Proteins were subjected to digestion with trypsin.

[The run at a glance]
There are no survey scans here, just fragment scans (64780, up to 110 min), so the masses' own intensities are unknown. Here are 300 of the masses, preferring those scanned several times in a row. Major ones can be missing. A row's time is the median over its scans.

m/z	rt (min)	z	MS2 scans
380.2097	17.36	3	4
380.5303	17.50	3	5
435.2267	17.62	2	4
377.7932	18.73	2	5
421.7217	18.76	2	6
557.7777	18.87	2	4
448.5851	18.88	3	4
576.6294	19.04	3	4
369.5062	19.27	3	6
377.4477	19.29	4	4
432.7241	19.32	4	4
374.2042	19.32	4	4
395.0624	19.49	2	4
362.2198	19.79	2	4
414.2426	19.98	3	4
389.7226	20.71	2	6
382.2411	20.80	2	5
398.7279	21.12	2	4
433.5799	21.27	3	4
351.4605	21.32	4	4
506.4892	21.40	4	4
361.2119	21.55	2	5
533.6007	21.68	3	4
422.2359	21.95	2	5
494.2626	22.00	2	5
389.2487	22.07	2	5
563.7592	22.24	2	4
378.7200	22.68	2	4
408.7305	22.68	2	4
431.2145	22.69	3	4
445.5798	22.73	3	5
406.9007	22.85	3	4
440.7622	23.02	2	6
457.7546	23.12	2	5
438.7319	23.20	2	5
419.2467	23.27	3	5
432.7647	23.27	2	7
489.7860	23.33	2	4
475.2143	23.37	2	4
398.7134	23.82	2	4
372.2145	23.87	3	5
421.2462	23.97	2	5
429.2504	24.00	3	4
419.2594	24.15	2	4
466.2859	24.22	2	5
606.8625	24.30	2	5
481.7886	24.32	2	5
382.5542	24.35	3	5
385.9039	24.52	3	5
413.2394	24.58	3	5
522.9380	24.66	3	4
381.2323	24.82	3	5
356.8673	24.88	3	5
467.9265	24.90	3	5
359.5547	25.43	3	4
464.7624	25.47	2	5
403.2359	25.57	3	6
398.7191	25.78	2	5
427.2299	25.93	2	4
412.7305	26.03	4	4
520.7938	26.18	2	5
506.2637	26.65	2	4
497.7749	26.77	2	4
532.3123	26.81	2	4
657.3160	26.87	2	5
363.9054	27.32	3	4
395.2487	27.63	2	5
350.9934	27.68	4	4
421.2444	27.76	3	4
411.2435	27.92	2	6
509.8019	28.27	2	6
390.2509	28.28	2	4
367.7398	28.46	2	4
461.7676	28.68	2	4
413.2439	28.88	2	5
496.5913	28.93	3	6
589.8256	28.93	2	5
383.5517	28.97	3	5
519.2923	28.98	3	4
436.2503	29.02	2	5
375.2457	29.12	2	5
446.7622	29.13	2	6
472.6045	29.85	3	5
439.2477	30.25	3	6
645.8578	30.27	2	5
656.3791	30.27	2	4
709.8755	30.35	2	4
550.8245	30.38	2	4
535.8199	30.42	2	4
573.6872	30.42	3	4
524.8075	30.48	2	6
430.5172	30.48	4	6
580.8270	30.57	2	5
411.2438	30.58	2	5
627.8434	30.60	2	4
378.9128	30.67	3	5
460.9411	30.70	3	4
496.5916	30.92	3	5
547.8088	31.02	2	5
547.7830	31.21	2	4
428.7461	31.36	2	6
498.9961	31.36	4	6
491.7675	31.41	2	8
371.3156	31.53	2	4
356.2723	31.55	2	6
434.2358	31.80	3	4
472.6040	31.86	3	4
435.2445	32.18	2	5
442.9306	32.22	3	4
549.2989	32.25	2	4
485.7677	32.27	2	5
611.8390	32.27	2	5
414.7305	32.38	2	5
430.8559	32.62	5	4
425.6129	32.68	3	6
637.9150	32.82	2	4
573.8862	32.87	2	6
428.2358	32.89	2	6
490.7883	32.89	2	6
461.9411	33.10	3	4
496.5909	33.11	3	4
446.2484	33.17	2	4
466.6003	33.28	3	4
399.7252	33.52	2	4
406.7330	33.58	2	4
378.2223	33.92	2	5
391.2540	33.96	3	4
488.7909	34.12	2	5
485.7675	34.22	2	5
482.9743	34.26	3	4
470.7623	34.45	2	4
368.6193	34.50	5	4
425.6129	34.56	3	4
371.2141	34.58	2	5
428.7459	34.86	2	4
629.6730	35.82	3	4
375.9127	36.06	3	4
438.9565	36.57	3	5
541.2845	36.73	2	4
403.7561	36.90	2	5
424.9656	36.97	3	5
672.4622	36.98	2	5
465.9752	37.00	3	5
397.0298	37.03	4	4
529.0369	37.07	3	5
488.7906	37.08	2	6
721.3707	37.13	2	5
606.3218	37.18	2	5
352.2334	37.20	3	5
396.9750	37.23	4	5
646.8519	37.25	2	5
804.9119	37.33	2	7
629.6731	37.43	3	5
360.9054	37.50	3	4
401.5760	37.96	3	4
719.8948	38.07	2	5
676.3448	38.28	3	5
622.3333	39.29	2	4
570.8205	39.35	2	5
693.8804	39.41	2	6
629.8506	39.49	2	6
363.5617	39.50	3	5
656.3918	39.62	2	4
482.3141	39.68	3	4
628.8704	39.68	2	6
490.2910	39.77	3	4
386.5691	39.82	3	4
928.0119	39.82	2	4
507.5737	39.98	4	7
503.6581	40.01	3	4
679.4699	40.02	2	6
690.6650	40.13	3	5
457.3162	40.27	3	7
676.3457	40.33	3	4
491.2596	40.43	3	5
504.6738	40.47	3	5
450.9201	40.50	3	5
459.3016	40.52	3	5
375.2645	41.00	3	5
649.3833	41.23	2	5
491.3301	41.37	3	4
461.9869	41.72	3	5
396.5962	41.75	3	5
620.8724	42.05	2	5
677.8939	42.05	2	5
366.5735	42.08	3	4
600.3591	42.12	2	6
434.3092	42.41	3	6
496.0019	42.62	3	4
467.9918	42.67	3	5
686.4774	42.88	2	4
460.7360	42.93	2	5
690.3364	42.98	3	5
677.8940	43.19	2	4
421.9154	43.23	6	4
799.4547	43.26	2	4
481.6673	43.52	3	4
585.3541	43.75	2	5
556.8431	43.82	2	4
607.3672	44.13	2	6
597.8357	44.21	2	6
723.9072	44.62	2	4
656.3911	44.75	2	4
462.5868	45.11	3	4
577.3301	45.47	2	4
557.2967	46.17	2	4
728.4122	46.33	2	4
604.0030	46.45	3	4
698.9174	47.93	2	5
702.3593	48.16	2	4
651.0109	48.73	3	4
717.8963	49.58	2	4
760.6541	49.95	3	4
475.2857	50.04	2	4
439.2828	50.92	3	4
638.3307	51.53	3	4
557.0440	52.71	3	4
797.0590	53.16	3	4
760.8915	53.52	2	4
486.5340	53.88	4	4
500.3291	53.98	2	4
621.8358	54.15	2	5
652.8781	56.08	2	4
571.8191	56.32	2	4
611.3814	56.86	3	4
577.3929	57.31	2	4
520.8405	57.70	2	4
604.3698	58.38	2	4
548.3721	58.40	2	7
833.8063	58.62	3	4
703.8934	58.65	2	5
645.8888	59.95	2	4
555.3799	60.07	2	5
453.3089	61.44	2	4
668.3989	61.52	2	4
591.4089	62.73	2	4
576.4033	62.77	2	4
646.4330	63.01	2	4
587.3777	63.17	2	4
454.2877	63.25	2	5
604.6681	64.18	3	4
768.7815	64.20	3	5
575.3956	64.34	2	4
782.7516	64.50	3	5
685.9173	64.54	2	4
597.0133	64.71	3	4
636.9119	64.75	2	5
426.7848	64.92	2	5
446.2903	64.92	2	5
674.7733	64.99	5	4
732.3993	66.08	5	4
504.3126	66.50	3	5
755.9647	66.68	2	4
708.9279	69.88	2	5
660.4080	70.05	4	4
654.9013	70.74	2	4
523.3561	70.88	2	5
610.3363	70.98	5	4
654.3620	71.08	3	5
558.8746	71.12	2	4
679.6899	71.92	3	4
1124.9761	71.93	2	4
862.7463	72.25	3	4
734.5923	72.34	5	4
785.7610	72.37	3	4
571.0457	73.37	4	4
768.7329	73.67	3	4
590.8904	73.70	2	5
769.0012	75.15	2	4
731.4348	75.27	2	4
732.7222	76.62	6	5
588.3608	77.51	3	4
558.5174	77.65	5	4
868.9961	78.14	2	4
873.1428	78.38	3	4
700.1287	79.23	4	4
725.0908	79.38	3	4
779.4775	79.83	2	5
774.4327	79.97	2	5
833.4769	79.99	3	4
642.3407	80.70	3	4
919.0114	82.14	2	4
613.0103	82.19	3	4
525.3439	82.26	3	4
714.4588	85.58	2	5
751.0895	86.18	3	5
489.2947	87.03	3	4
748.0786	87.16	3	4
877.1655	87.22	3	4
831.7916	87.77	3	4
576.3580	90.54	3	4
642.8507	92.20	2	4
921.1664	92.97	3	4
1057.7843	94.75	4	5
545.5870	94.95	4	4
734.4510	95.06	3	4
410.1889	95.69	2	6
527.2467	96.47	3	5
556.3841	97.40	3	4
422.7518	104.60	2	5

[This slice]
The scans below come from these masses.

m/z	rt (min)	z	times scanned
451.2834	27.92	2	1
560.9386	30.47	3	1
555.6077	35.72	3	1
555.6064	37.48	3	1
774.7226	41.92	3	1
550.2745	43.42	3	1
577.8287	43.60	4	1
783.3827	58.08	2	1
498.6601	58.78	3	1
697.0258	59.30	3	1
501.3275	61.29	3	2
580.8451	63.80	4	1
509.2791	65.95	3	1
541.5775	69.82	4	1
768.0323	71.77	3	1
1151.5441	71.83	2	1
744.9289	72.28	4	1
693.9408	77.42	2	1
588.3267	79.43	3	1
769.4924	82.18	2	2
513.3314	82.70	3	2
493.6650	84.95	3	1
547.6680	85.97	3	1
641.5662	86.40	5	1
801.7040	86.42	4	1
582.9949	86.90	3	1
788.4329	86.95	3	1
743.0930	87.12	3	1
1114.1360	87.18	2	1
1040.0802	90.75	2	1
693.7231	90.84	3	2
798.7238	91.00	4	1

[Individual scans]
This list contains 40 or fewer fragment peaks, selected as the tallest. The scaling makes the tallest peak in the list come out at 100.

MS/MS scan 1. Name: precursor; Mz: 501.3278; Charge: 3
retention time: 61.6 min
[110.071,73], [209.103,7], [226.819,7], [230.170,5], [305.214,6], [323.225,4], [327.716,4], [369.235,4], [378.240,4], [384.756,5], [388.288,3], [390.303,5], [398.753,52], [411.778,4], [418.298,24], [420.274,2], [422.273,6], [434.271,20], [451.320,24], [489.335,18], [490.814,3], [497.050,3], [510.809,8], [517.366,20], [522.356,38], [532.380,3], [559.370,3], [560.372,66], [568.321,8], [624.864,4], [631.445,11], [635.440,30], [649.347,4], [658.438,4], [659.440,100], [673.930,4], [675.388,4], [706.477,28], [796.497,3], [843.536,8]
Peak identities: y1 = 451.320 | y2 = 522.356 | y3 = 635.440 | y4 = 706.477 | y5 = 843.536 | y5++ = 422.273 | b1 = 418.298 | b2 = 489.335 | b3 = 560.372 | b4 = 659.440 | b5 = 796.497 | b5++ = 398.753 | b6++ = 434.271 | b7++ = 490.814 | a1 = 390.303 | a3 = 532.380 | a4 = 631.445 | internal HA = 209.103 | imm H = 110.071 | whole tag = 305.214
Assignment: (tmtpro)-LAAVHALAK(tmtpro), high, 99%

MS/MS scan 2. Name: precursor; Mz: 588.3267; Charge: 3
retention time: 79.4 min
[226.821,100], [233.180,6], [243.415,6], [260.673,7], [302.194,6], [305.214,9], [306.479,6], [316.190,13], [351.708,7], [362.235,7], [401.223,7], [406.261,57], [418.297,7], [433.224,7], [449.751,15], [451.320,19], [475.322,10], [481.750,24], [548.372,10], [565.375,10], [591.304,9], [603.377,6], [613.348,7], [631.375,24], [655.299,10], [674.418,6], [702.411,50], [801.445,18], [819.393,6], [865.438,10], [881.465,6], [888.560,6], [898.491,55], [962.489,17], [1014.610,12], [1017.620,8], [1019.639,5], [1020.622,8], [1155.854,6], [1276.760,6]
Peak identities: y4 = 655.299 | y6 = 865.438 | y6++ = 433.224 | y7 = 962.489 | y7++ = 481.750 | b1 = 406.261 | b3 = 631.375 | b4 = 702.411 | y4-CH4SO = 591.304 | y6-CH4SO = 801.445 | y6-CH4SO++ = 401.223 | y7-CH4SO = 898.491 | y7-CH4SO++ = 449.751 | a2 = 475.322 | a3 = 603.377 | a4 = 674.418 | whole tag = 305.214
Assignment: (tmtpro)-TPQAVPPIWFM(ox)R, high, 99%

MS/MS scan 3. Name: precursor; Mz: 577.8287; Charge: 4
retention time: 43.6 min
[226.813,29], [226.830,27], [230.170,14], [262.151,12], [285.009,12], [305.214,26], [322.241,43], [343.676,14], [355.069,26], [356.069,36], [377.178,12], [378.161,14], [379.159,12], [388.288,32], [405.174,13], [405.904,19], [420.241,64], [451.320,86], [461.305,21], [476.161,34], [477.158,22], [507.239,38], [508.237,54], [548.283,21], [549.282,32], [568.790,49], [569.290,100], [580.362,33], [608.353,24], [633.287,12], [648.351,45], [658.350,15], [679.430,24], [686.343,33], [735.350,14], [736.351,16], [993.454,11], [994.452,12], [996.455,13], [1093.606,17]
Peak identities: y1 = 451.320 | y2 = 580.362 | y7 = 1093.606 | b1 = 420.241 | b2 = 549.282 | b3 = 686.343 | b3++ = 343.676 | b5++ = 608.353 | b5+++ = 405.904 | a3 = 658.350 | whole tag = 305.214
Assignment: (tmtpro)-DEHPK(tmtpro)PDSTLEK(tmtpro), high, 99%

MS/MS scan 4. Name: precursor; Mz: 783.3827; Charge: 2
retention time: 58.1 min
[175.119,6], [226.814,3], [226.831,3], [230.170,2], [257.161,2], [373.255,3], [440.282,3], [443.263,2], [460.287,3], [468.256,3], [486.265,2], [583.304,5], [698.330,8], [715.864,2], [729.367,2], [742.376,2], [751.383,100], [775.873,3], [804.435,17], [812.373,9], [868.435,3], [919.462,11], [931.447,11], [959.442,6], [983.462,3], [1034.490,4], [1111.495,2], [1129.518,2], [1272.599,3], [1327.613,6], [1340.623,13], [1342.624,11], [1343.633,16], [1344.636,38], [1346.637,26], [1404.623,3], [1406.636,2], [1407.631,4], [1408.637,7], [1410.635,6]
Peak identities: y1 = 175.119 | y3 = 373.255 | y4 = 460.287 | y7 = 868.435 | y8 = 983.462 | b2 = 583.304 | b3 = 698.330 | b4 = 812.373 | b5 = 959.442 | y2-NH3 = 257.161 | y4-NH3 = 443.263 | y7-CH4SO = 804.435 | y8-CH4SO = 919.462 | y9-CH4SO = 1034.490 | b7-CH4SO = 1129.518 | a1 = 440.282 | a5 = 931.447 | p-CH4SO++ = 751.383
Assignment: (tmtpro)-YDDNFM(ox)SVVR, fairly high, 90%

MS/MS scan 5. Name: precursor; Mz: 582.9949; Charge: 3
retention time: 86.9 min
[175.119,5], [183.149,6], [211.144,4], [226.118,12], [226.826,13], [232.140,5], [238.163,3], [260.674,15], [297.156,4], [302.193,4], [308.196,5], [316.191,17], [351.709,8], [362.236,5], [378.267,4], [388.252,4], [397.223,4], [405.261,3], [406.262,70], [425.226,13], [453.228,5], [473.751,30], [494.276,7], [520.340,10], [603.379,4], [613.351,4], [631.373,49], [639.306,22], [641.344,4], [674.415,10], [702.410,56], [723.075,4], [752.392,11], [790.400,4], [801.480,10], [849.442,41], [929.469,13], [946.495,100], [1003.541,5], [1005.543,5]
Compared with scan 2, this peptide measures about 16.00 Da lighter. Recurring here: that scan's b1, b3 and b4. Moved by the same mass, divided by the ion's charge: that scan's y4 to 639.306, y6 to 849.442, y6++ to 425.226, y7 to 946.495, y7++ to 473.751.
Peak identities: y1 = 175.119 | y3 = 453.228 | y4 = 639.306 | y5 = 752.392 | y6 = 849.442 | y6++ = 425.226 | y7 = 946.495 | y7++ = 473.751 | b1 = 406.262 | b3 = 631.373 | b4 = 702.410 | b5 = 801.480 | y7-NH3 = 929.469 | a1 = 378.267 | a3 = 603.379 | a4 = 674.415 | internal PI-CO = 183.149 | internal PI = 211.144 | internal PQ = 226.118 | internal PQA = 297.156 | internal PPI = 308.196 | internal PIW = 397.223 | internal PPIW = 494.276 | internal PPIWF = 641.344
Assignment: (tmtpro)-TPQAVPPIWFMR, high, 99%

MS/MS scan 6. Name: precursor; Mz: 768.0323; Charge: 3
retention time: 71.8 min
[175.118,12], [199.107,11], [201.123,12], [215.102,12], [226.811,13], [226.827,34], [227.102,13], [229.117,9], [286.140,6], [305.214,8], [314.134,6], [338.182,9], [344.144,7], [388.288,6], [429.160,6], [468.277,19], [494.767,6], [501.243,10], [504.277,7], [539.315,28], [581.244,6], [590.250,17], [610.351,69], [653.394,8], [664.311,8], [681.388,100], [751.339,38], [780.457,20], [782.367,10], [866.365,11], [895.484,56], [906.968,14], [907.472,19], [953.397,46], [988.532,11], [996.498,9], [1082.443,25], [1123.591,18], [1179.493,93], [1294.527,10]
Peak identities: y1 = 175.118 | y2 = 338.182 | y3 = 501.243 | y4 = 664.311 | y5 = 751.339 | y6 = 866.365 | y7 = 953.397 | y8 = 1082.443 | y9 = 1179.493 | y9++ = 590.250 | y10 = 1294.527 | b1 = 468.277 | b2 = 539.315 | b3 = 610.351 | b4 = 681.388 | b5 = 780.457 | b6 = 895.484 | b8 = 1123.591 | y9-H2O++ = 581.244 | a4 = 653.394 | internal PE-CO = 199.107 | internal DL-CO = 201.123 | internal VD = 215.102 | internal PE = 227.102 | internal DL = 229.117 | internal AVD = 286.140 | internal PES = 314.134 | internal DLD = 344.144 | internal DPES = 429.160 | whole tag = 305.214
Assignment: (tmtpro)-YAAAVDLDPESDSYYYR, high, 99%

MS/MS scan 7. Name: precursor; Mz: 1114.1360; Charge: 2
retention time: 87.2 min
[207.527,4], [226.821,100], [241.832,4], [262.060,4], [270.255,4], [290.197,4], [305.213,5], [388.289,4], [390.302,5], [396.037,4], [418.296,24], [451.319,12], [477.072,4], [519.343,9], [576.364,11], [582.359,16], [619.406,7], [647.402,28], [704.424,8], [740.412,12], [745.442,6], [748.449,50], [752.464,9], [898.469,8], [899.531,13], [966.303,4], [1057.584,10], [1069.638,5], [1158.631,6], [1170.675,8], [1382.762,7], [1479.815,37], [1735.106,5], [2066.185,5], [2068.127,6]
Peak identities: y1 = 451.319 | y2 = 582.359 | y4 = 752.464 | y5 = 899.531 | y7 = 1069.638 | y8 = 1170.675 | y10 = 1382.762 | y11 = 1479.815 | y11++ = 740.412 | b1 = 418.296 | b2 = 519.343 | b3 = 576.364 | b4 = 647.402 | b5 = 748.449 | b8 = 1057.584 | b9 = 1158.631 | a1 = 390.302 | a4 = 619.406 | whole tag = 305.213
Assignment: (tmtpro)-LTGATPPDTGIFGIMK(tmtpro), high, 99%

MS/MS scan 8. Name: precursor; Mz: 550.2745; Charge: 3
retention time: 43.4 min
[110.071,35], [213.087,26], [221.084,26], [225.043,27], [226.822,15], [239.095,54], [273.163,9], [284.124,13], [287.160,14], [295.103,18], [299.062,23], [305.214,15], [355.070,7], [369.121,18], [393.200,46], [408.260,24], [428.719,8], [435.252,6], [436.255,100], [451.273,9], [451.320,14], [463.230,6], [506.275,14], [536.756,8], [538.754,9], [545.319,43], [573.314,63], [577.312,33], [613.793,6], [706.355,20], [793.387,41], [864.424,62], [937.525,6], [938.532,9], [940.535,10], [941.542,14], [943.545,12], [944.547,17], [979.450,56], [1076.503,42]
Peak identities: y4 = 506.275 | y5 = 577.312 | y6 = 706.355 | y7 = 793.387 | y8 = 864.424 | y9 = 979.450 | y10 = 1076.503 | y10++ = 538.754 | b1 = 436.255 | b2 = 573.314 | b2++ = 287.160 | b4++ = 393.200 | b5++ = 428.719 | b7++ = 536.756 | b6-H2O++ = 463.230 | b9-H2O++ = 613.793 | a1 = 408.260 | a2 = 545.319 | internal PD = 213.087 | internal PDA = 284.124 | imm H = 110.071 | whole tag = 305.214
Assignment: (tmtpro)-MHPDASEATMVR, high, 99%

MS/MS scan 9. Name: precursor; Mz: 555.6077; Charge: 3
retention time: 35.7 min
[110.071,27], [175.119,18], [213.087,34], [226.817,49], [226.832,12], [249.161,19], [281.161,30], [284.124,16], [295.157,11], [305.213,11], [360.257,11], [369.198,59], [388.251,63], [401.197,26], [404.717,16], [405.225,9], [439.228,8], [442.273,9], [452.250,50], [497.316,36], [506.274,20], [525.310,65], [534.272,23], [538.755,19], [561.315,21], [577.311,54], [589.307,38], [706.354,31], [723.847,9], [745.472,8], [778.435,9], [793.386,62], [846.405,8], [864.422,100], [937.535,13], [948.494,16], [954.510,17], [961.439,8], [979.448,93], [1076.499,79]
Relative to scan 8, this peptide measures about 16.00 Da heavier. Shared peaks include scan 8's y4, y5, y6, y7, y8, y9, y10 and y10++. Shifted by that mass, divided by the ion's charge: scan 8's b1 to 452.250, b2 to 589.307, b2++ to 295.157, b4++ to 401.197.
Peak identities: y1 = 175.119 | y3 = 405.225 | y4 = 506.274 | y5 = 577.311 | y6 = 706.354 | y7 = 793.386 | y8 = 864.422 | y9 = 979.448 | y10 = 1076.499 | y10++ = 538.755 | b1 = 452.250 | b2 = 589.307 | b2++ = 295.157 | b4++ = 401.197 | y8-H2O = 846.405 | y9-H2O = 961.439 | b2-CH4SO = 525.310 | a2 = 561.315 | p-CH4SO+++ = 534.272 | internal PD = 213.087 | internal PDA = 284.124 | imm H = 110.071 | whole tag = 305.213
Assignment: (tmtpro)-M(ox)HPDASEATMVR, high, 99%

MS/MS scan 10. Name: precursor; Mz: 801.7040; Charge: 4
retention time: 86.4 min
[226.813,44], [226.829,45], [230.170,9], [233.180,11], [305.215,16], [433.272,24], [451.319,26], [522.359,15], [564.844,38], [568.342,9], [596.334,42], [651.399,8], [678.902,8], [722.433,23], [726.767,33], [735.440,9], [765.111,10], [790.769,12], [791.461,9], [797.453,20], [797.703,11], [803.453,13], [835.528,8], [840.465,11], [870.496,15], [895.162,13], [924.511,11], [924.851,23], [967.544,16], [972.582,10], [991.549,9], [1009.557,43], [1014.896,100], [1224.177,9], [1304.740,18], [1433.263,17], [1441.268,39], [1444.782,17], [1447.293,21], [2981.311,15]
Peak identities: y1 = 451.319 | y2 = 522.359 | y3 = 651.399 | y4 = 722.433 | y5 = 835.528 | y6 = 972.582 | y7++ = 564.844 | y9++ = 678.902 | y10++ = 735.440 | y13+++ = 726.767 | y14+++ = 765.111 | y17++ = 1304.740 | b2 = 433.272 | b3 = 596.334 | b5 = 840.465 | b9++ = 803.453 | b11++ = 924.511 | a3 = 568.342 | p-NH3++++ = 797.453 | whole tag = 305.215 | p-NH3++++ isotope = 797.703
Assignment: (tmtpro)-GAYPFADFK(tmtpro)EIIDRHLAEAK(tmtpro), high, 99%

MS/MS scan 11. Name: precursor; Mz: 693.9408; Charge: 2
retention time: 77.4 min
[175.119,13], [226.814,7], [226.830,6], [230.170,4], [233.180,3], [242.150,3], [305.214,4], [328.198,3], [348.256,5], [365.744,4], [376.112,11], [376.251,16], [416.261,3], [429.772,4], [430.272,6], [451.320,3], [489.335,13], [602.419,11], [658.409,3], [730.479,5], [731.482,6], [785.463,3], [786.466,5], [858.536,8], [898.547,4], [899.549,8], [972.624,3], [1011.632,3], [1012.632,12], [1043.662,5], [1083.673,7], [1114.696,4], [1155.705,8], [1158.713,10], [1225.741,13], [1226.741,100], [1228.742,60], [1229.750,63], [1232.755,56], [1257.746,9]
Peak identities: y1 = 175.119 | y4 = 416.261 | y7 = 785.463 | y8 = 898.547 | y9 = 1011.632 | b1 = 376.251 | b2 = 489.335 | b3 = 602.419 | b4 = 730.479 | b5 = 858.536 | y3-NH3 = 328.198 | a1 = 348.256 | whole tag = 305.214
Assignment: (tmtpro)-AILQQIAAVR, high, 99%

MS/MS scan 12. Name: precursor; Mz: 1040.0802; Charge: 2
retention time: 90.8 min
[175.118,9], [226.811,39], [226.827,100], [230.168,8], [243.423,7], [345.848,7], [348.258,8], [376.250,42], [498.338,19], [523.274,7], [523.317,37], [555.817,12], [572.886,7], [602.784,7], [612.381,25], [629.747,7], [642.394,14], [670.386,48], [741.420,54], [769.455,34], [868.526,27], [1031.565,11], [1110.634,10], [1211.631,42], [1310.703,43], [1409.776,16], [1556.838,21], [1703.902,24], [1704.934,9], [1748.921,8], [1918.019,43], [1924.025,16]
Peak identities: y1 = 175.118 | y4 = 498.338 | y5 = 612.381 | y6 = 741.420 | y11 = 1211.631 | y12 = 1310.703 | y13 = 1409.776 | y14 = 1556.838 | y15 = 1703.902 | b1 = 376.250 | b2 = 523.317 | b3 = 670.386 | b4 = 769.455 | b5 = 868.526 | b8 = 1110.634 | a1 = 348.258 | a3 = 642.394 | p-NH3++ = 1031.565
Assignment: (tmtpro)-AFFVVGNALDENPLIR, high, 99%

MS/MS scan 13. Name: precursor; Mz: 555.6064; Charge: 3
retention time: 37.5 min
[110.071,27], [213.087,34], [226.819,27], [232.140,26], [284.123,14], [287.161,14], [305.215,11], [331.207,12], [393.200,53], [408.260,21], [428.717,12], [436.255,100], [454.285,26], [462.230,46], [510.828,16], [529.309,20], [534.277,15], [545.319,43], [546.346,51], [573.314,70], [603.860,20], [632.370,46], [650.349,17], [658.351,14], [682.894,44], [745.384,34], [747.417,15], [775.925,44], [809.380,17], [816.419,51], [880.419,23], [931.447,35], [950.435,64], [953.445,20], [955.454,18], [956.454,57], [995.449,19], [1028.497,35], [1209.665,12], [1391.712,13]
Relative to scan 8, the neutral mass is about 16.00 Da heavier. The peaks in common include that scan's b1, b2, b2++, b4++ and b5++. Shifted by that mass: that scan's y7 to 809.380, y8 to 880.419, y9 to 995.449.
Peak identities: y7 = 809.380 | y8 = 880.419 | y9 = 995.449 | b1 = 436.255 | b2 = 573.314 | b2++ = 287.161 | b4++ = 393.200 | b5++ = 428.717 | y5-CH4SO = 529.309 | y6-CH4SO = 658.351 | y7-CH4SO = 745.384 | y8-CH4SO = 816.419 | y9-CH4SO = 931.447 | y10-CH4SO = 1028.497 | a1 = 408.260 | a2 = 545.319 | p-CH4SO+++ = 534.277 | internal PDA = 284.123 | imm H = 110.071 | whole tag = 305.215
Assignment: (tmtpro)-MHPDASEATM(ox)VR, fairly high, 90%

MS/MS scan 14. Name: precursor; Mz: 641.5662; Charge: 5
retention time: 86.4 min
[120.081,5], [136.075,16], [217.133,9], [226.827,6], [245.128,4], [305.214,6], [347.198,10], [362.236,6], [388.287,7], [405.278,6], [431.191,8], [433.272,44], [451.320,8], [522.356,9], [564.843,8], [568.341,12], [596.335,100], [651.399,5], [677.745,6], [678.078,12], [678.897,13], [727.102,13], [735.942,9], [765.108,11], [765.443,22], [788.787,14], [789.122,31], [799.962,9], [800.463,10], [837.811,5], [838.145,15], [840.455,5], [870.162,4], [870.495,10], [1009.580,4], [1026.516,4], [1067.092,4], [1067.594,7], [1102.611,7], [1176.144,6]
The same neutral mass as scan 10, in a different charge state and at about the same time. Recurring here: scan 10's b3, b5, y1, y2, y3, y7++, y9++ and y14+++.
Peak identities: y1 = 451.320 | y2 = 522.356 | y3 = 651.399 | y7++ = 564.843 | y9++ = 678.897 | y11++ = 799.962 | y12+++ = 677.745 | y14+++ = 765.108 | y15+++ = 788.787 | y16+++ = 837.811 | y17+++ = 870.162 | b1 = 362.236 | b2 = 433.272 | b3 = 596.335 | b5 = 840.455 | b7 = 1026.516 | b15-H2O++ = 1176.144 | a2 = 405.278 | a3 = 568.341 | internal PF-CO = 217.133 | internal PF = 245.128 | internal PFAD = 431.191 | imm F = 120.081 | imm Y = 136.075 | whole tag = 305.214 | y12+++ isotope = 678.078 | y14+++ isotope = 765.443 | y15+++ isotope = 789.122 | y11++ isotope = 800.463 | y17+++ isotope = 870.495
Assignment: (tmtpro)-GAYPFADFK(tmtpro)EIIDRHLAEAK(tmtpro), high, 99%

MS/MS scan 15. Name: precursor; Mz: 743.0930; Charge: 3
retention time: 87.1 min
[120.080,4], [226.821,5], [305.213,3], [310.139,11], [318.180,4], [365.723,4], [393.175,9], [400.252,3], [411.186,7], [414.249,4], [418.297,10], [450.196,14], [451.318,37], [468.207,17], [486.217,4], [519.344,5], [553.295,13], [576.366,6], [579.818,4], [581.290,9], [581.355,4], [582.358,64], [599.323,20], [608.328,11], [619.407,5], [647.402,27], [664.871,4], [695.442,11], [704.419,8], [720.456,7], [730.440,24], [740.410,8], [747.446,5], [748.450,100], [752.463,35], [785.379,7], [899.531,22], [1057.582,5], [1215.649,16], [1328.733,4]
The same neutral mass as scan 7, at another charge and at about the same time. Recurring here: that scan's b4, b5, b8, y1, y2, y4, y5 and y11++.
Peak identities: y1 = 451.318 | y2 = 582.358 | y3 = 695.442 | y4 = 752.463 | y5 = 899.531 | y11++ = 740.410 | b1 = 418.297 | b2 = 519.344 | b3 = 576.366 | b4 = 647.402 | b5 = 748.450 | b8 = 1057.582 | b10 = 1215.649 | b11 = 1328.733 | b5-H2O = 730.440 | a4 = 619.407 | a5 = 720.456 | internal PPD = 310.139 | internal GIF = 318.180 | internal TPPD = 411.186 | internal PPDTG = 468.207 | internal PPDTGI = 581.290 | imm F = 120.080 | whole tag = 305.213
Assignment: (tmtpro)-LTGATPPDTGIFGIMK(tmtpro), high, 99%

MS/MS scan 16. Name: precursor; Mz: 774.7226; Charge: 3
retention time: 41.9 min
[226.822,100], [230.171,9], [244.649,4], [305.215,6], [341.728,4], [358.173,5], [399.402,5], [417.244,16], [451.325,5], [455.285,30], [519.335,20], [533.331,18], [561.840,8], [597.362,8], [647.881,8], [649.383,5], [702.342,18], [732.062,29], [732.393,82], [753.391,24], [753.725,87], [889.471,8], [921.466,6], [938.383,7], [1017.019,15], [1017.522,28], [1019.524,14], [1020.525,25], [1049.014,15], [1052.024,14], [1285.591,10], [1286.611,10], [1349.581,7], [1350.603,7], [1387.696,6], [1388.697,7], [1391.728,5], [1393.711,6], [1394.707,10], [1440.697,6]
Peak identities: y3 = 417.244 | b3++ = 455.285 | b5++ = 533.331 | b6++ = 561.840 | b7++ = 597.362 | b8++ = 647.881 | y6-CH4SO = 702.342 | p-CH4SO+++ = 753.391 | whole tag = 305.215
Assignment: (tmtpro)-GK(tmtpro)DGVGATM(ox)DSM(ox)DLER, fairly high, 90%

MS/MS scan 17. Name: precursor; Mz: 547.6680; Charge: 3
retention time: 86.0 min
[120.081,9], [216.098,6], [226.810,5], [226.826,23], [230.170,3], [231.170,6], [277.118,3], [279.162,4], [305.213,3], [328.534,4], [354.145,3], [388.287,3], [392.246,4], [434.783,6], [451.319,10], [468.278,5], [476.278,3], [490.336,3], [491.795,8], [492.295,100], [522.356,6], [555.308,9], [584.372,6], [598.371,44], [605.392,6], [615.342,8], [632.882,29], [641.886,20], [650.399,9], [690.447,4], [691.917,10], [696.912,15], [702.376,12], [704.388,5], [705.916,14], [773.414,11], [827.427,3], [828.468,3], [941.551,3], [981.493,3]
Peak identities: y2 = 231.170 | b2++ = 434.783 | b3++ = 492.295 | b5++ = 598.371 | b6++ = 641.886 | b7++ = 705.916 | b6-H2O++ = 632.882 | b7-H2O++ = 696.912 | internal SQ = 216.098 | whole tag = 305.213
Assignment: (tmtpro)-MK(tmtpro)DLVSQLV, medium, 70%

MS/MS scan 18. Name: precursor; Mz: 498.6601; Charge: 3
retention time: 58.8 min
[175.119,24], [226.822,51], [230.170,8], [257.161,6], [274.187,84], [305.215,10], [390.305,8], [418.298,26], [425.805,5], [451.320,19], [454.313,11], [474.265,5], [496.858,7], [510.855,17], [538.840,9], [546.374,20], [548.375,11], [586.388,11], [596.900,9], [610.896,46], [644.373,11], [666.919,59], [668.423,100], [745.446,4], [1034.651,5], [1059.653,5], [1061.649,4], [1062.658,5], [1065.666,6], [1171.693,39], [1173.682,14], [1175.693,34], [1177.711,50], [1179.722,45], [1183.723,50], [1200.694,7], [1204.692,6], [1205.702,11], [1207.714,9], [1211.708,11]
Peak identities: y1 = 175.119 | y2 = 274.187 | y4 = 474.265 | y6 = 644.373 | y7++ = 538.840 | b1 = 418.298 | b2++ = 425.805 | b3++ = 454.313 | b4++ = 510.855 | b5++ = 546.374 | b6++ = 610.896 | y2-NH3 = 257.161 | y7-NH3 = 1059.653 | a1 = 390.305 | whole tag = 305.215
Assignment: (tmtpro)-LK(tmtpro)GLAEVR, high, 99%

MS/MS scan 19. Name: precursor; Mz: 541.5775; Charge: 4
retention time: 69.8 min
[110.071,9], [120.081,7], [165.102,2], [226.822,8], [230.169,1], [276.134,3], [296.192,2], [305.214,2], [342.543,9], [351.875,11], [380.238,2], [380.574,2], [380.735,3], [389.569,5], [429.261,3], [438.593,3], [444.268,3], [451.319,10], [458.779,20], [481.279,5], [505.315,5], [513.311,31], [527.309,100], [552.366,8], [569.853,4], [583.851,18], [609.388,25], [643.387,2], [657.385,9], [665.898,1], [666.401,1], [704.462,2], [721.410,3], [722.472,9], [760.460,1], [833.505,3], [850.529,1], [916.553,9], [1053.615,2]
Peak identities: y1 = 451.319 | y2 = 552.366 | y3 = 609.388 | y4 = 722.472 | y5 = 850.529 | b4 = 760.460 | b4++ = 380.735 | b6 = 916.553 | b6++ = 458.779 | b7 = 1053.615 | b7++ = 527.309 | b7+++ = 351.875 | b8++ = 583.851 | b8+++ = 389.569 | b9++ = 657.385 | b9+++ = 438.593 | b10++ = 721.410 | b10+++ = 481.279 | y3-H2O++ = 296.192 | y4-H2O = 704.462 | y5-NH3 = 833.505 | internal FQ = 276.134 | imm H = 110.071 | imm F = 120.081 | whole tag = 305.214
Assignment: (tmtpro)-RGIEVGHIFQLGTK(tmtpro), high, 99%

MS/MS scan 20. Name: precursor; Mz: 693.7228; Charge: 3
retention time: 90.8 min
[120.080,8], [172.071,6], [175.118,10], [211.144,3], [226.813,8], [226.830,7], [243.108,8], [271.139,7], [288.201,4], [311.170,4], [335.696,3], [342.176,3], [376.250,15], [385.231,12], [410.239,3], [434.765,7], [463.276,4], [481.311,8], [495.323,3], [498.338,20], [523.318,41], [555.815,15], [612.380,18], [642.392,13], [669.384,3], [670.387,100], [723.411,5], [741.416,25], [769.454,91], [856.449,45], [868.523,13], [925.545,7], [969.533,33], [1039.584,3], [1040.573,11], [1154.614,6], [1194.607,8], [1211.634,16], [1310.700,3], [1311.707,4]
Same neutral mass as scan 12, at another charge and at about the same time. Shared peaks include scan 12's b4, b5, y1, y4, y5, y6, y11 and y12.
Peak identities: y1 = 175.118 | y2 = 288.201 | y4 = 498.338 | y5 = 612.380 | y6 = 741.416 | y7 = 856.449 | y8 = 969.533 | y9 = 1040.573 | y10 = 1154.614 | y11 = 1211.634 | y12 = 1310.700 | b1 = 376.250 | b2 = 523.318 | b3 = 670.387 | b4 = 769.454 | b5 = 868.523 | b6 = 925.545 | b7 = 1039.584 | y4-NH3 = 481.311 | y6-H2O = 723.411 | y11-NH3 = 1194.607 | a2 = 495.323 | a3 = 642.392 | internal GN = 172.071 | internal PL = 211.144 | internal GNA = 243.108 | internal VGN = 271.139 | internal VGNA = 342.176 | imm F = 120.080 | y12 isotope = 1311.707
Assignment: (tmtpro)-AFFVVGNALDENPLIR, high, 99%

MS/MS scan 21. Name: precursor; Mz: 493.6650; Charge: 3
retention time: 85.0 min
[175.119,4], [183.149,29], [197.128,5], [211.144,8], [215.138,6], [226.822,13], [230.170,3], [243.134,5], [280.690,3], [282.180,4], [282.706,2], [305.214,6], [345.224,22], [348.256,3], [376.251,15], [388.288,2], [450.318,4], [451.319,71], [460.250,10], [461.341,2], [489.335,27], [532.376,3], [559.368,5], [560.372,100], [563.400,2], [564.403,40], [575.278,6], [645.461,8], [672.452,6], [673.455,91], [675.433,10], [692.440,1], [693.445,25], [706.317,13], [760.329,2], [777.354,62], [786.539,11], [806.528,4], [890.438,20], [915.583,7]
Peak identities: y1 = 451.319 | y2 = 564.403 | y2++ = 282.706 | y3 = 693.445 | y4 = 806.528 | b1 = 376.251 | b2 = 489.335 | b3 = 560.372 | b4 = 673.455 | b5 = 786.539 | b6 = 915.583 | y3-H2O = 675.433 | a1 = 348.256 | a2 = 461.341 | a3 = 532.376 | a4 = 645.461 | internal IE-CO = 215.138 | internal IE = 243.134 | whole tag = 305.214
Assignment: (tmtpro)-AIALIELK(tmtpro), high, 99%

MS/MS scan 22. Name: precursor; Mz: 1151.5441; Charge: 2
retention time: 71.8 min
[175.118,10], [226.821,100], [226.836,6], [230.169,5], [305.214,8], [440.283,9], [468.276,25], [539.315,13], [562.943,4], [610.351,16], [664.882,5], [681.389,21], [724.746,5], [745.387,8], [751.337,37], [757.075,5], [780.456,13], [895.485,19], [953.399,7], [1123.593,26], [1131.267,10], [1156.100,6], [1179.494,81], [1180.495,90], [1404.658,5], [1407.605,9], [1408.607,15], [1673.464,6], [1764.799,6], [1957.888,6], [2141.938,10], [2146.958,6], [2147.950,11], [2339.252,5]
Same neutral mass as scan 6, in a different charge state and at about the same time. The peaks in common include that scan's b4, b5, b6, b8, y1, y5, y7 and y9.
Peak identities: y1 = 175.118 | y5 = 751.337 | y7 = 953.399 | y9 = 1179.494 | y11 = 1407.605 | b1 = 468.276 | b2 = 539.315 | b3 = 610.351 | b4 = 681.389 | b5 = 780.456 | b6 = 895.485 | b8 = 1123.593 | a1 = 440.283 | whole tag = 305.214 | y9 isotope = 1180.495
Assignment: (tmtpro)-YAAAVDLDPESDSYYYR, high, 99%

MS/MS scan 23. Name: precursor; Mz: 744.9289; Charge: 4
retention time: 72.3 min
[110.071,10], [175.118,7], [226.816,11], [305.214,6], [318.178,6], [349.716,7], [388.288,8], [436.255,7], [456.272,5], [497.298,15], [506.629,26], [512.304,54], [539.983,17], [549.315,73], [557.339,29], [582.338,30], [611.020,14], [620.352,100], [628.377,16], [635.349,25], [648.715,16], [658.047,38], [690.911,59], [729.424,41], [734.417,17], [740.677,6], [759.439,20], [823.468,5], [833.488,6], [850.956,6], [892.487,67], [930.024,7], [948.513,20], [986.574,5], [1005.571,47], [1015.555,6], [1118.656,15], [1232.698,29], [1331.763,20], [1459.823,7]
Peak identities: y1 = 175.118 | y5 = 557.339 | y6 = 628.377 | y7 = 729.424 | y8 = 892.487 | y9 = 1005.571 | y10 = 1118.656 | y11 = 1232.698 | y12 = 1331.763 | y13 = 1459.823 | b1 = 436.255 | b3 = 635.349 | b4 = 734.417 | b5 = 833.488 | b6 = 948.513 | b7++ = 690.911 | b8++ = 759.439 | b8+++ = 506.629 | b9++ = 823.468 | b9+++ = 549.315 | b10+++ = 582.338 | b11++ = 930.024 | b11+++ = 620.352 | b12++ = 986.574 | b12+++ = 658.047 | p-NH3++++ = 740.677 | imm H = 110.071 | whole tag = 305.214
Assignment: (tmtpro)-MAQVVDK(tmtpro)HQVNILYTAPTAIR, high, 99%

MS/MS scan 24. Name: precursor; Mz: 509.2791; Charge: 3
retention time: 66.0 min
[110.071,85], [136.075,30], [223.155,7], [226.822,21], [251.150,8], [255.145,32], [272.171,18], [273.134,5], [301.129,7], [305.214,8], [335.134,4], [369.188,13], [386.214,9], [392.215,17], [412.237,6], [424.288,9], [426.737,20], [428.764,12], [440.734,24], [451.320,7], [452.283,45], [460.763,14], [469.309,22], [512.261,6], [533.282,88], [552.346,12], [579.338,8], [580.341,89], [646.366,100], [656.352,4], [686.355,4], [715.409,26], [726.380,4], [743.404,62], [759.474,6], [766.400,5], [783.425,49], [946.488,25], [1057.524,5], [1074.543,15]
Peak identities: y2 = 272.171 | y3 = 386.214 | y4 = 533.282 | y5 = 646.366 | y6 = 783.425 | y6++ = 392.215 | y7 = 946.488 | y8 = 1074.543 | b1 = 452.283 | b2 = 580.341 | b3 = 743.404 | b4++ = 440.734 | y2-NH3 = 255.145 | y3-NH3 = 369.188 | y6-NH3 = 766.400 | y8-NH3 = 1057.524 | b3-NH3 = 726.380 | a1 = 424.288 | a2 = 552.346 | a3 = 715.409 | internal HL-CO = 223.155 | internal HL = 251.150 | internal YH-CO = 273.134 | internal YH = 301.129 | internal HLFN = 512.261 | imm H = 110.071 | imm Y = 136.075 | whole tag = 305.214
Assignment: (tmtpro)-FQYHLFNPR, high, 99%

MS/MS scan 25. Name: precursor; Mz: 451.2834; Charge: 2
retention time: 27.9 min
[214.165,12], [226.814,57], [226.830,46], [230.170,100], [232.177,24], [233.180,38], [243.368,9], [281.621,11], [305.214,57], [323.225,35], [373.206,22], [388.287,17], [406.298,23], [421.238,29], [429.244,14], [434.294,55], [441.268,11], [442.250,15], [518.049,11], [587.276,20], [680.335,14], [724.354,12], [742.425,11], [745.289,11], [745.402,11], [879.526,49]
Peak identities: no assignments
Assignment: unidentified

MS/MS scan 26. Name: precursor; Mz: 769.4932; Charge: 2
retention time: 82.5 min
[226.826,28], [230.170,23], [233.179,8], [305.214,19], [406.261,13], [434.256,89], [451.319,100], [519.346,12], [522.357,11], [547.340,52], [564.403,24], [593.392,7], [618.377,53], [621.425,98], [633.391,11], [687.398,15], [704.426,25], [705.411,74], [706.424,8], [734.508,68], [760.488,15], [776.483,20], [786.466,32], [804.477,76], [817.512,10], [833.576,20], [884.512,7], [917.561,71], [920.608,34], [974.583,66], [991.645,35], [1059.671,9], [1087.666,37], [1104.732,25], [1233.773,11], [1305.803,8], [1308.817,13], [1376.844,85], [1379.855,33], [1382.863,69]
Peak identities: y1 = 451.319 | y2 = 564.403 | y3 = 621.425 | y4 = 734.508 | y5 = 833.576 | y6 = 920.608 | y7 = 991.645 | y8 = 1104.732 | b1 = 434.256 | b2 = 547.340 | b3 = 618.377 | b4 = 705.411 | b5 = 804.477 | b6 = 917.561 | b7 = 974.583 | b8 = 1087.666 | b4-H2O = 687.398 | b5-H2O = 786.466 | a1 = 406.261 | a2 = 519.346 | a5 = 776.483 | a8 = 1059.671 | p-H2O++ = 760.488 | whole tag = 305.214
Assignment: (tmtpro)-EIASVLGIK(tmtpro), high, 99%

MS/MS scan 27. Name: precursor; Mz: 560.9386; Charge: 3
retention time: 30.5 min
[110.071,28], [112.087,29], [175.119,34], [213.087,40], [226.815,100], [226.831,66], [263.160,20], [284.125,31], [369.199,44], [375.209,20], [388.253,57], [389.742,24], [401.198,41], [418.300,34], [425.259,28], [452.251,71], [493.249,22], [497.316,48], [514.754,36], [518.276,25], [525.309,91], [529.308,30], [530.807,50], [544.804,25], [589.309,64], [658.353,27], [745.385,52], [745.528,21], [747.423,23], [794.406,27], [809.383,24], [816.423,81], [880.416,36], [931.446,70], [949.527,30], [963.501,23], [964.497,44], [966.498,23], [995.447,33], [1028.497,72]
Against scan 9, this peptide measures about 15.99 Da heavier. The peaks in common include scan 9's b1, b2, b4++ and y1. Shifted by that mass: that scan's y7 to 809.383, y8 to 880.416, y9 to 995.447.
Peak identities: y1 = 175.119 | y7 = 809.383 | y8 = 880.416 | y9 = 995.447 | b1 = 452.251 | b2 = 589.309 | b4++ = 401.198 | y5-CH4SO = 529.308 | y6-CH4SO = 658.353 | y7-CH4SO = 745.385 | y8-CH4SO = 816.423 | y9-CH4SO = 931.446 | y10-CH4SO = 1028.497 | b2-CH4SO = 525.309 | internal PDA = 284.125 | imm H = 110.071 | imm R-NH3 = 112.087
Assignment: (tmtpro)-M(ox)HPDASEATM(ox)VR, high, 99%

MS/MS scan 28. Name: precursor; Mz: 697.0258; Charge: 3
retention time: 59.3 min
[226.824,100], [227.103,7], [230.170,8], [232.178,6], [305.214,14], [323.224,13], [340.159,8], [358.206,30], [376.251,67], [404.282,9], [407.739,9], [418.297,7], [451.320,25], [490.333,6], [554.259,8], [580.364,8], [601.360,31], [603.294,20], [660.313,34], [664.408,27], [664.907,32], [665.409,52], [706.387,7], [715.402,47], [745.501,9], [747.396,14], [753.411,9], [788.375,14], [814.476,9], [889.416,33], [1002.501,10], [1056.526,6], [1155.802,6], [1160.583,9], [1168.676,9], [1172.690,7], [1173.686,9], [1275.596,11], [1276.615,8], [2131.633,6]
Peak identities: y5 = 603.294 | y6 = 660.313 | y7 = 788.375 | y8 = 889.416 | y9 = 1002.501 | y11 = 1160.583 | y12 = 1275.596 | b1 = 376.251 | b3 = 601.360 | b4 = 715.402 | b5 = 814.476 | y10-NH3 = 1056.526 | internal PQN = 340.159 | internal PQNVD = 554.259 | whole tag = 305.214
Assignment: (tmtpro)-APQNVDSALTQGPEMAR, high, 99%

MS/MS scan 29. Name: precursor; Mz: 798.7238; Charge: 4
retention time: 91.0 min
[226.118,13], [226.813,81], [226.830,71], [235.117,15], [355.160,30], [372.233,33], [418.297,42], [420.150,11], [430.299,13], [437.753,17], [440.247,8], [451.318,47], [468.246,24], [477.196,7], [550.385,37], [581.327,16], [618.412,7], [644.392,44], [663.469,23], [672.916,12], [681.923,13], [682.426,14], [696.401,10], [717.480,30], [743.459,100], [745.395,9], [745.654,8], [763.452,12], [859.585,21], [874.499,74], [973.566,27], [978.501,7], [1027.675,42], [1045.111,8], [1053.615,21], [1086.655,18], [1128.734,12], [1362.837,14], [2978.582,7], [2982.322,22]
Peak identities: y1 = 451.318 | y2 = 550.385 | y3 = 663.469 | y5 = 859.585 | y5++ = 430.299 | y7 = 1027.675 | y8 = 1128.734 | y10 = 1362.837 | y10++ = 681.923 | y11++ = 763.452 | y16++ = 1053.615 | b1 = 418.297 | b3 = 644.392 | b4 = 743.459 | b5 = 874.499 | b6 = 973.566 | b7 = 1086.655 | y10-H2O++ = 672.916 | internal PQ = 226.118 | internal PH = 235.117 | internal PQE = 355.160 | internal LPQE = 468.246 | internal PQEII = 581.327 | y10++ isotope = 682.426
Assignment: (tmtpro)-LPEVMVLPQEIIYPHTPAPVIVK(tmtpro), high, 99%

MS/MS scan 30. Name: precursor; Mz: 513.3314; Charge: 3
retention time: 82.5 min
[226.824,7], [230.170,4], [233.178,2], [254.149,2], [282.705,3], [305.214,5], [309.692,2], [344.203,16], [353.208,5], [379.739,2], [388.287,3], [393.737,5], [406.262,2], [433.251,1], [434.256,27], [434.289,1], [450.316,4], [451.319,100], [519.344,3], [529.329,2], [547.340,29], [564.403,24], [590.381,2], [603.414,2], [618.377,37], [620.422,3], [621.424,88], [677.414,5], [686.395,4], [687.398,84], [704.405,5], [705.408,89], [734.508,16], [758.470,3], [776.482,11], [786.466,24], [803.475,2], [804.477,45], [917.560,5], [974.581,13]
Same neutral mass as scan 26, in a different charge state and at about the same time. Recurring here: scan 26's b4, b5, b6, b7, y1, y2, y3 and y4.
Peak identities: y1 = 451.319 | y2 = 564.403 | y2++ = 282.705 | y3 = 621.424 | y4 = 734.508 | b1 = 434.256 | b2 = 547.340 | b3 = 618.377 | b4 = 705.408 | b5 = 804.477 | b6 = 917.560 | b7 = 974.581 | y1-NH3 = 434.289 | y3-H2O = 603.414 | b2-H2O = 529.329 | b4-H2O = 687.398 | b5-H2O = 786.466 | a1 = 406.262 | a2 = 519.344 | a3 = 590.381 | a4 = 677.414 | a5 = 776.482 | whole tag = 305.214
Assignment: (tmtpro)-EIASVLGIK(tmtpro), high, 99%

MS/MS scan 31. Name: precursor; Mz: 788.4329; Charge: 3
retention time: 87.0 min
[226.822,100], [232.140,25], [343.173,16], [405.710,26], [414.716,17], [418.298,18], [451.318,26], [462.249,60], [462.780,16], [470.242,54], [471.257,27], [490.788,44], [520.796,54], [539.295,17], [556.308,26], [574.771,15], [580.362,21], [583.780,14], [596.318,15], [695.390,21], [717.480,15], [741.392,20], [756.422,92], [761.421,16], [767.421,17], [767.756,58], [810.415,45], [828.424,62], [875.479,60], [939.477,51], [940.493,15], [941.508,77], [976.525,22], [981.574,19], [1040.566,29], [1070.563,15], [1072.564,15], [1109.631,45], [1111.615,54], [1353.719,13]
Peak identities: y1 = 451.318 | y2 = 580.362 | y3 = 695.390 | y5 = 939.477 | y5++ = 470.242 | b4 = 741.392 | b5 = 828.424 | b6 = 941.508 | b8 = 1111.615 | y5-CH4SO = 875.479 | y6-CH4SO = 976.525 | b5-H2O = 810.415
Assignment: (tmtpro)-MFTGSIVAIVTPM(ox)DEK(tmtpro), low, 50%; else (tmtpro)-MFTGSIVALVTPM(ox)DEK(tmtpro), low, 50%

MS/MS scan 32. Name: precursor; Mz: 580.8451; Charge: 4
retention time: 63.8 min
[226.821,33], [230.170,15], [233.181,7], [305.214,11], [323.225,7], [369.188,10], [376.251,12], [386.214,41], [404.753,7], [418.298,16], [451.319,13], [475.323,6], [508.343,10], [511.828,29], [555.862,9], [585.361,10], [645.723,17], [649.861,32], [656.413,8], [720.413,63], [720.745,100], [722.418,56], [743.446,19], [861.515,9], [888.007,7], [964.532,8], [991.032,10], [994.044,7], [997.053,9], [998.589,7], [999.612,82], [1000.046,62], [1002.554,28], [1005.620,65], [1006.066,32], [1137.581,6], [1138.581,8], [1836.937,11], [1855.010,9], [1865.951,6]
Peak identities: y3 = 386.214 | y8++ = 649.861 | b1 = 376.251 | b2 = 475.323 | b4++ = 511.828 | b5++ = 585.361 | b9+++ = 645.723 | y3-NH3 = 369.188 | b4-NH3 = 1005.620 | whole tag = 305.214
Assignment: (tmtpro)-AVK(tmtpro)DFFGK(tmtpro)EPNR, fairly high, 90%

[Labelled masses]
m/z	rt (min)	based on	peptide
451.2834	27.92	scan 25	not assigned
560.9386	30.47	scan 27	(tmtpro)-M(ox)HPDASEATM(ox)VR
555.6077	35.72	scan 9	(tmtpro)-M(ox)HPDASEATMVR
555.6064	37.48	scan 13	(tmtpro)-MHPDASEATM(ox)VR
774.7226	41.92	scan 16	(tmtpro)-GK(tmtpro)DGVGATM(ox)DSM(ox)DLER
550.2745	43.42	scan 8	(tmtpro)-MHPDASEATMVR
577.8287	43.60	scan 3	(tmtpro)-DEHPK(tmtpro)PDSTLEK(tmtpro)
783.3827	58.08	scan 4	(tmtpro)-YDDNFM(ox)SVVR
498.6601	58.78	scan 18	(tmtpro)-LK(tmtpro)GLAEVR
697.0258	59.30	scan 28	(tmtpro)-APQNVDSALTQGPEMAR
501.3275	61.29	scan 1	(tmtpro)-LAAVHALAK(tmtpro)
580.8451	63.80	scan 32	(tmtpro)-AVK(tmtpro)DFFGK(tmtpro)EPNR
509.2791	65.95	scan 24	(tmtpro)-FQYHLFNPR
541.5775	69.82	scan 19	(tmtpro)-RGIEVGHIFQLGTK(tmtpro)
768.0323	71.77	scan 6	(tmtpro)-YAAAVDLDPESDSYYYR
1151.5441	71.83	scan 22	(tmtpro)-YAAAVDLDPESDSYYYR
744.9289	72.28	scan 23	(tmtpro)-MAQVVDK(tmtpro)HQVNILYTAPTAIR
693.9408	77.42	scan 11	(tmtpro)-AILQQIAAVR
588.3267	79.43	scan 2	(tmtpro)-TPQAVPPIWFM(ox)R
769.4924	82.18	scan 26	(tmtpro)-EIASVLGIK(tmtpro)
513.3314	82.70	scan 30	(tmtpro)-EIASVLGIK(tmtpro)
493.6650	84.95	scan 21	(tmtpro)-AIALIELK(tmtpro)
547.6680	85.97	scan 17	(tmtpro)-MK(tmtpro)DLVSQLV (uncertain)
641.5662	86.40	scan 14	(tmtpro)-GAYPFADFK(tmtpro)EIIDRHLAEAK(tmtpro)
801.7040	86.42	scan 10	(tmtpro)-GAYPFADFK(tmtpro)EIIDRHLAEAK(tmtpro)
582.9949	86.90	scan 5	(tmtpro)-TPQAVPPIWFMR
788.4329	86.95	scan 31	(tmtpro)-MFTGSIVAIVTPM(ox)DEK(tmtpro) (I or L uncertain)
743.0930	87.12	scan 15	(tmtpro)-LTGATPPDTGIFGIMK(tmtpro)
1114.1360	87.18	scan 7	(tmtpro)-LTGATPPDTGIFGIMK(tmtpro)
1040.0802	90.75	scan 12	(tmtpro)-AFFVVGNALDENPLIR
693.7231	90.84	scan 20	(tmtpro)-AFFVVGNALDENPLIR
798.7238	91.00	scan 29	(tmtpro)-LPEVMVLPQEIIYPHTPAPVIVK(tmtpro)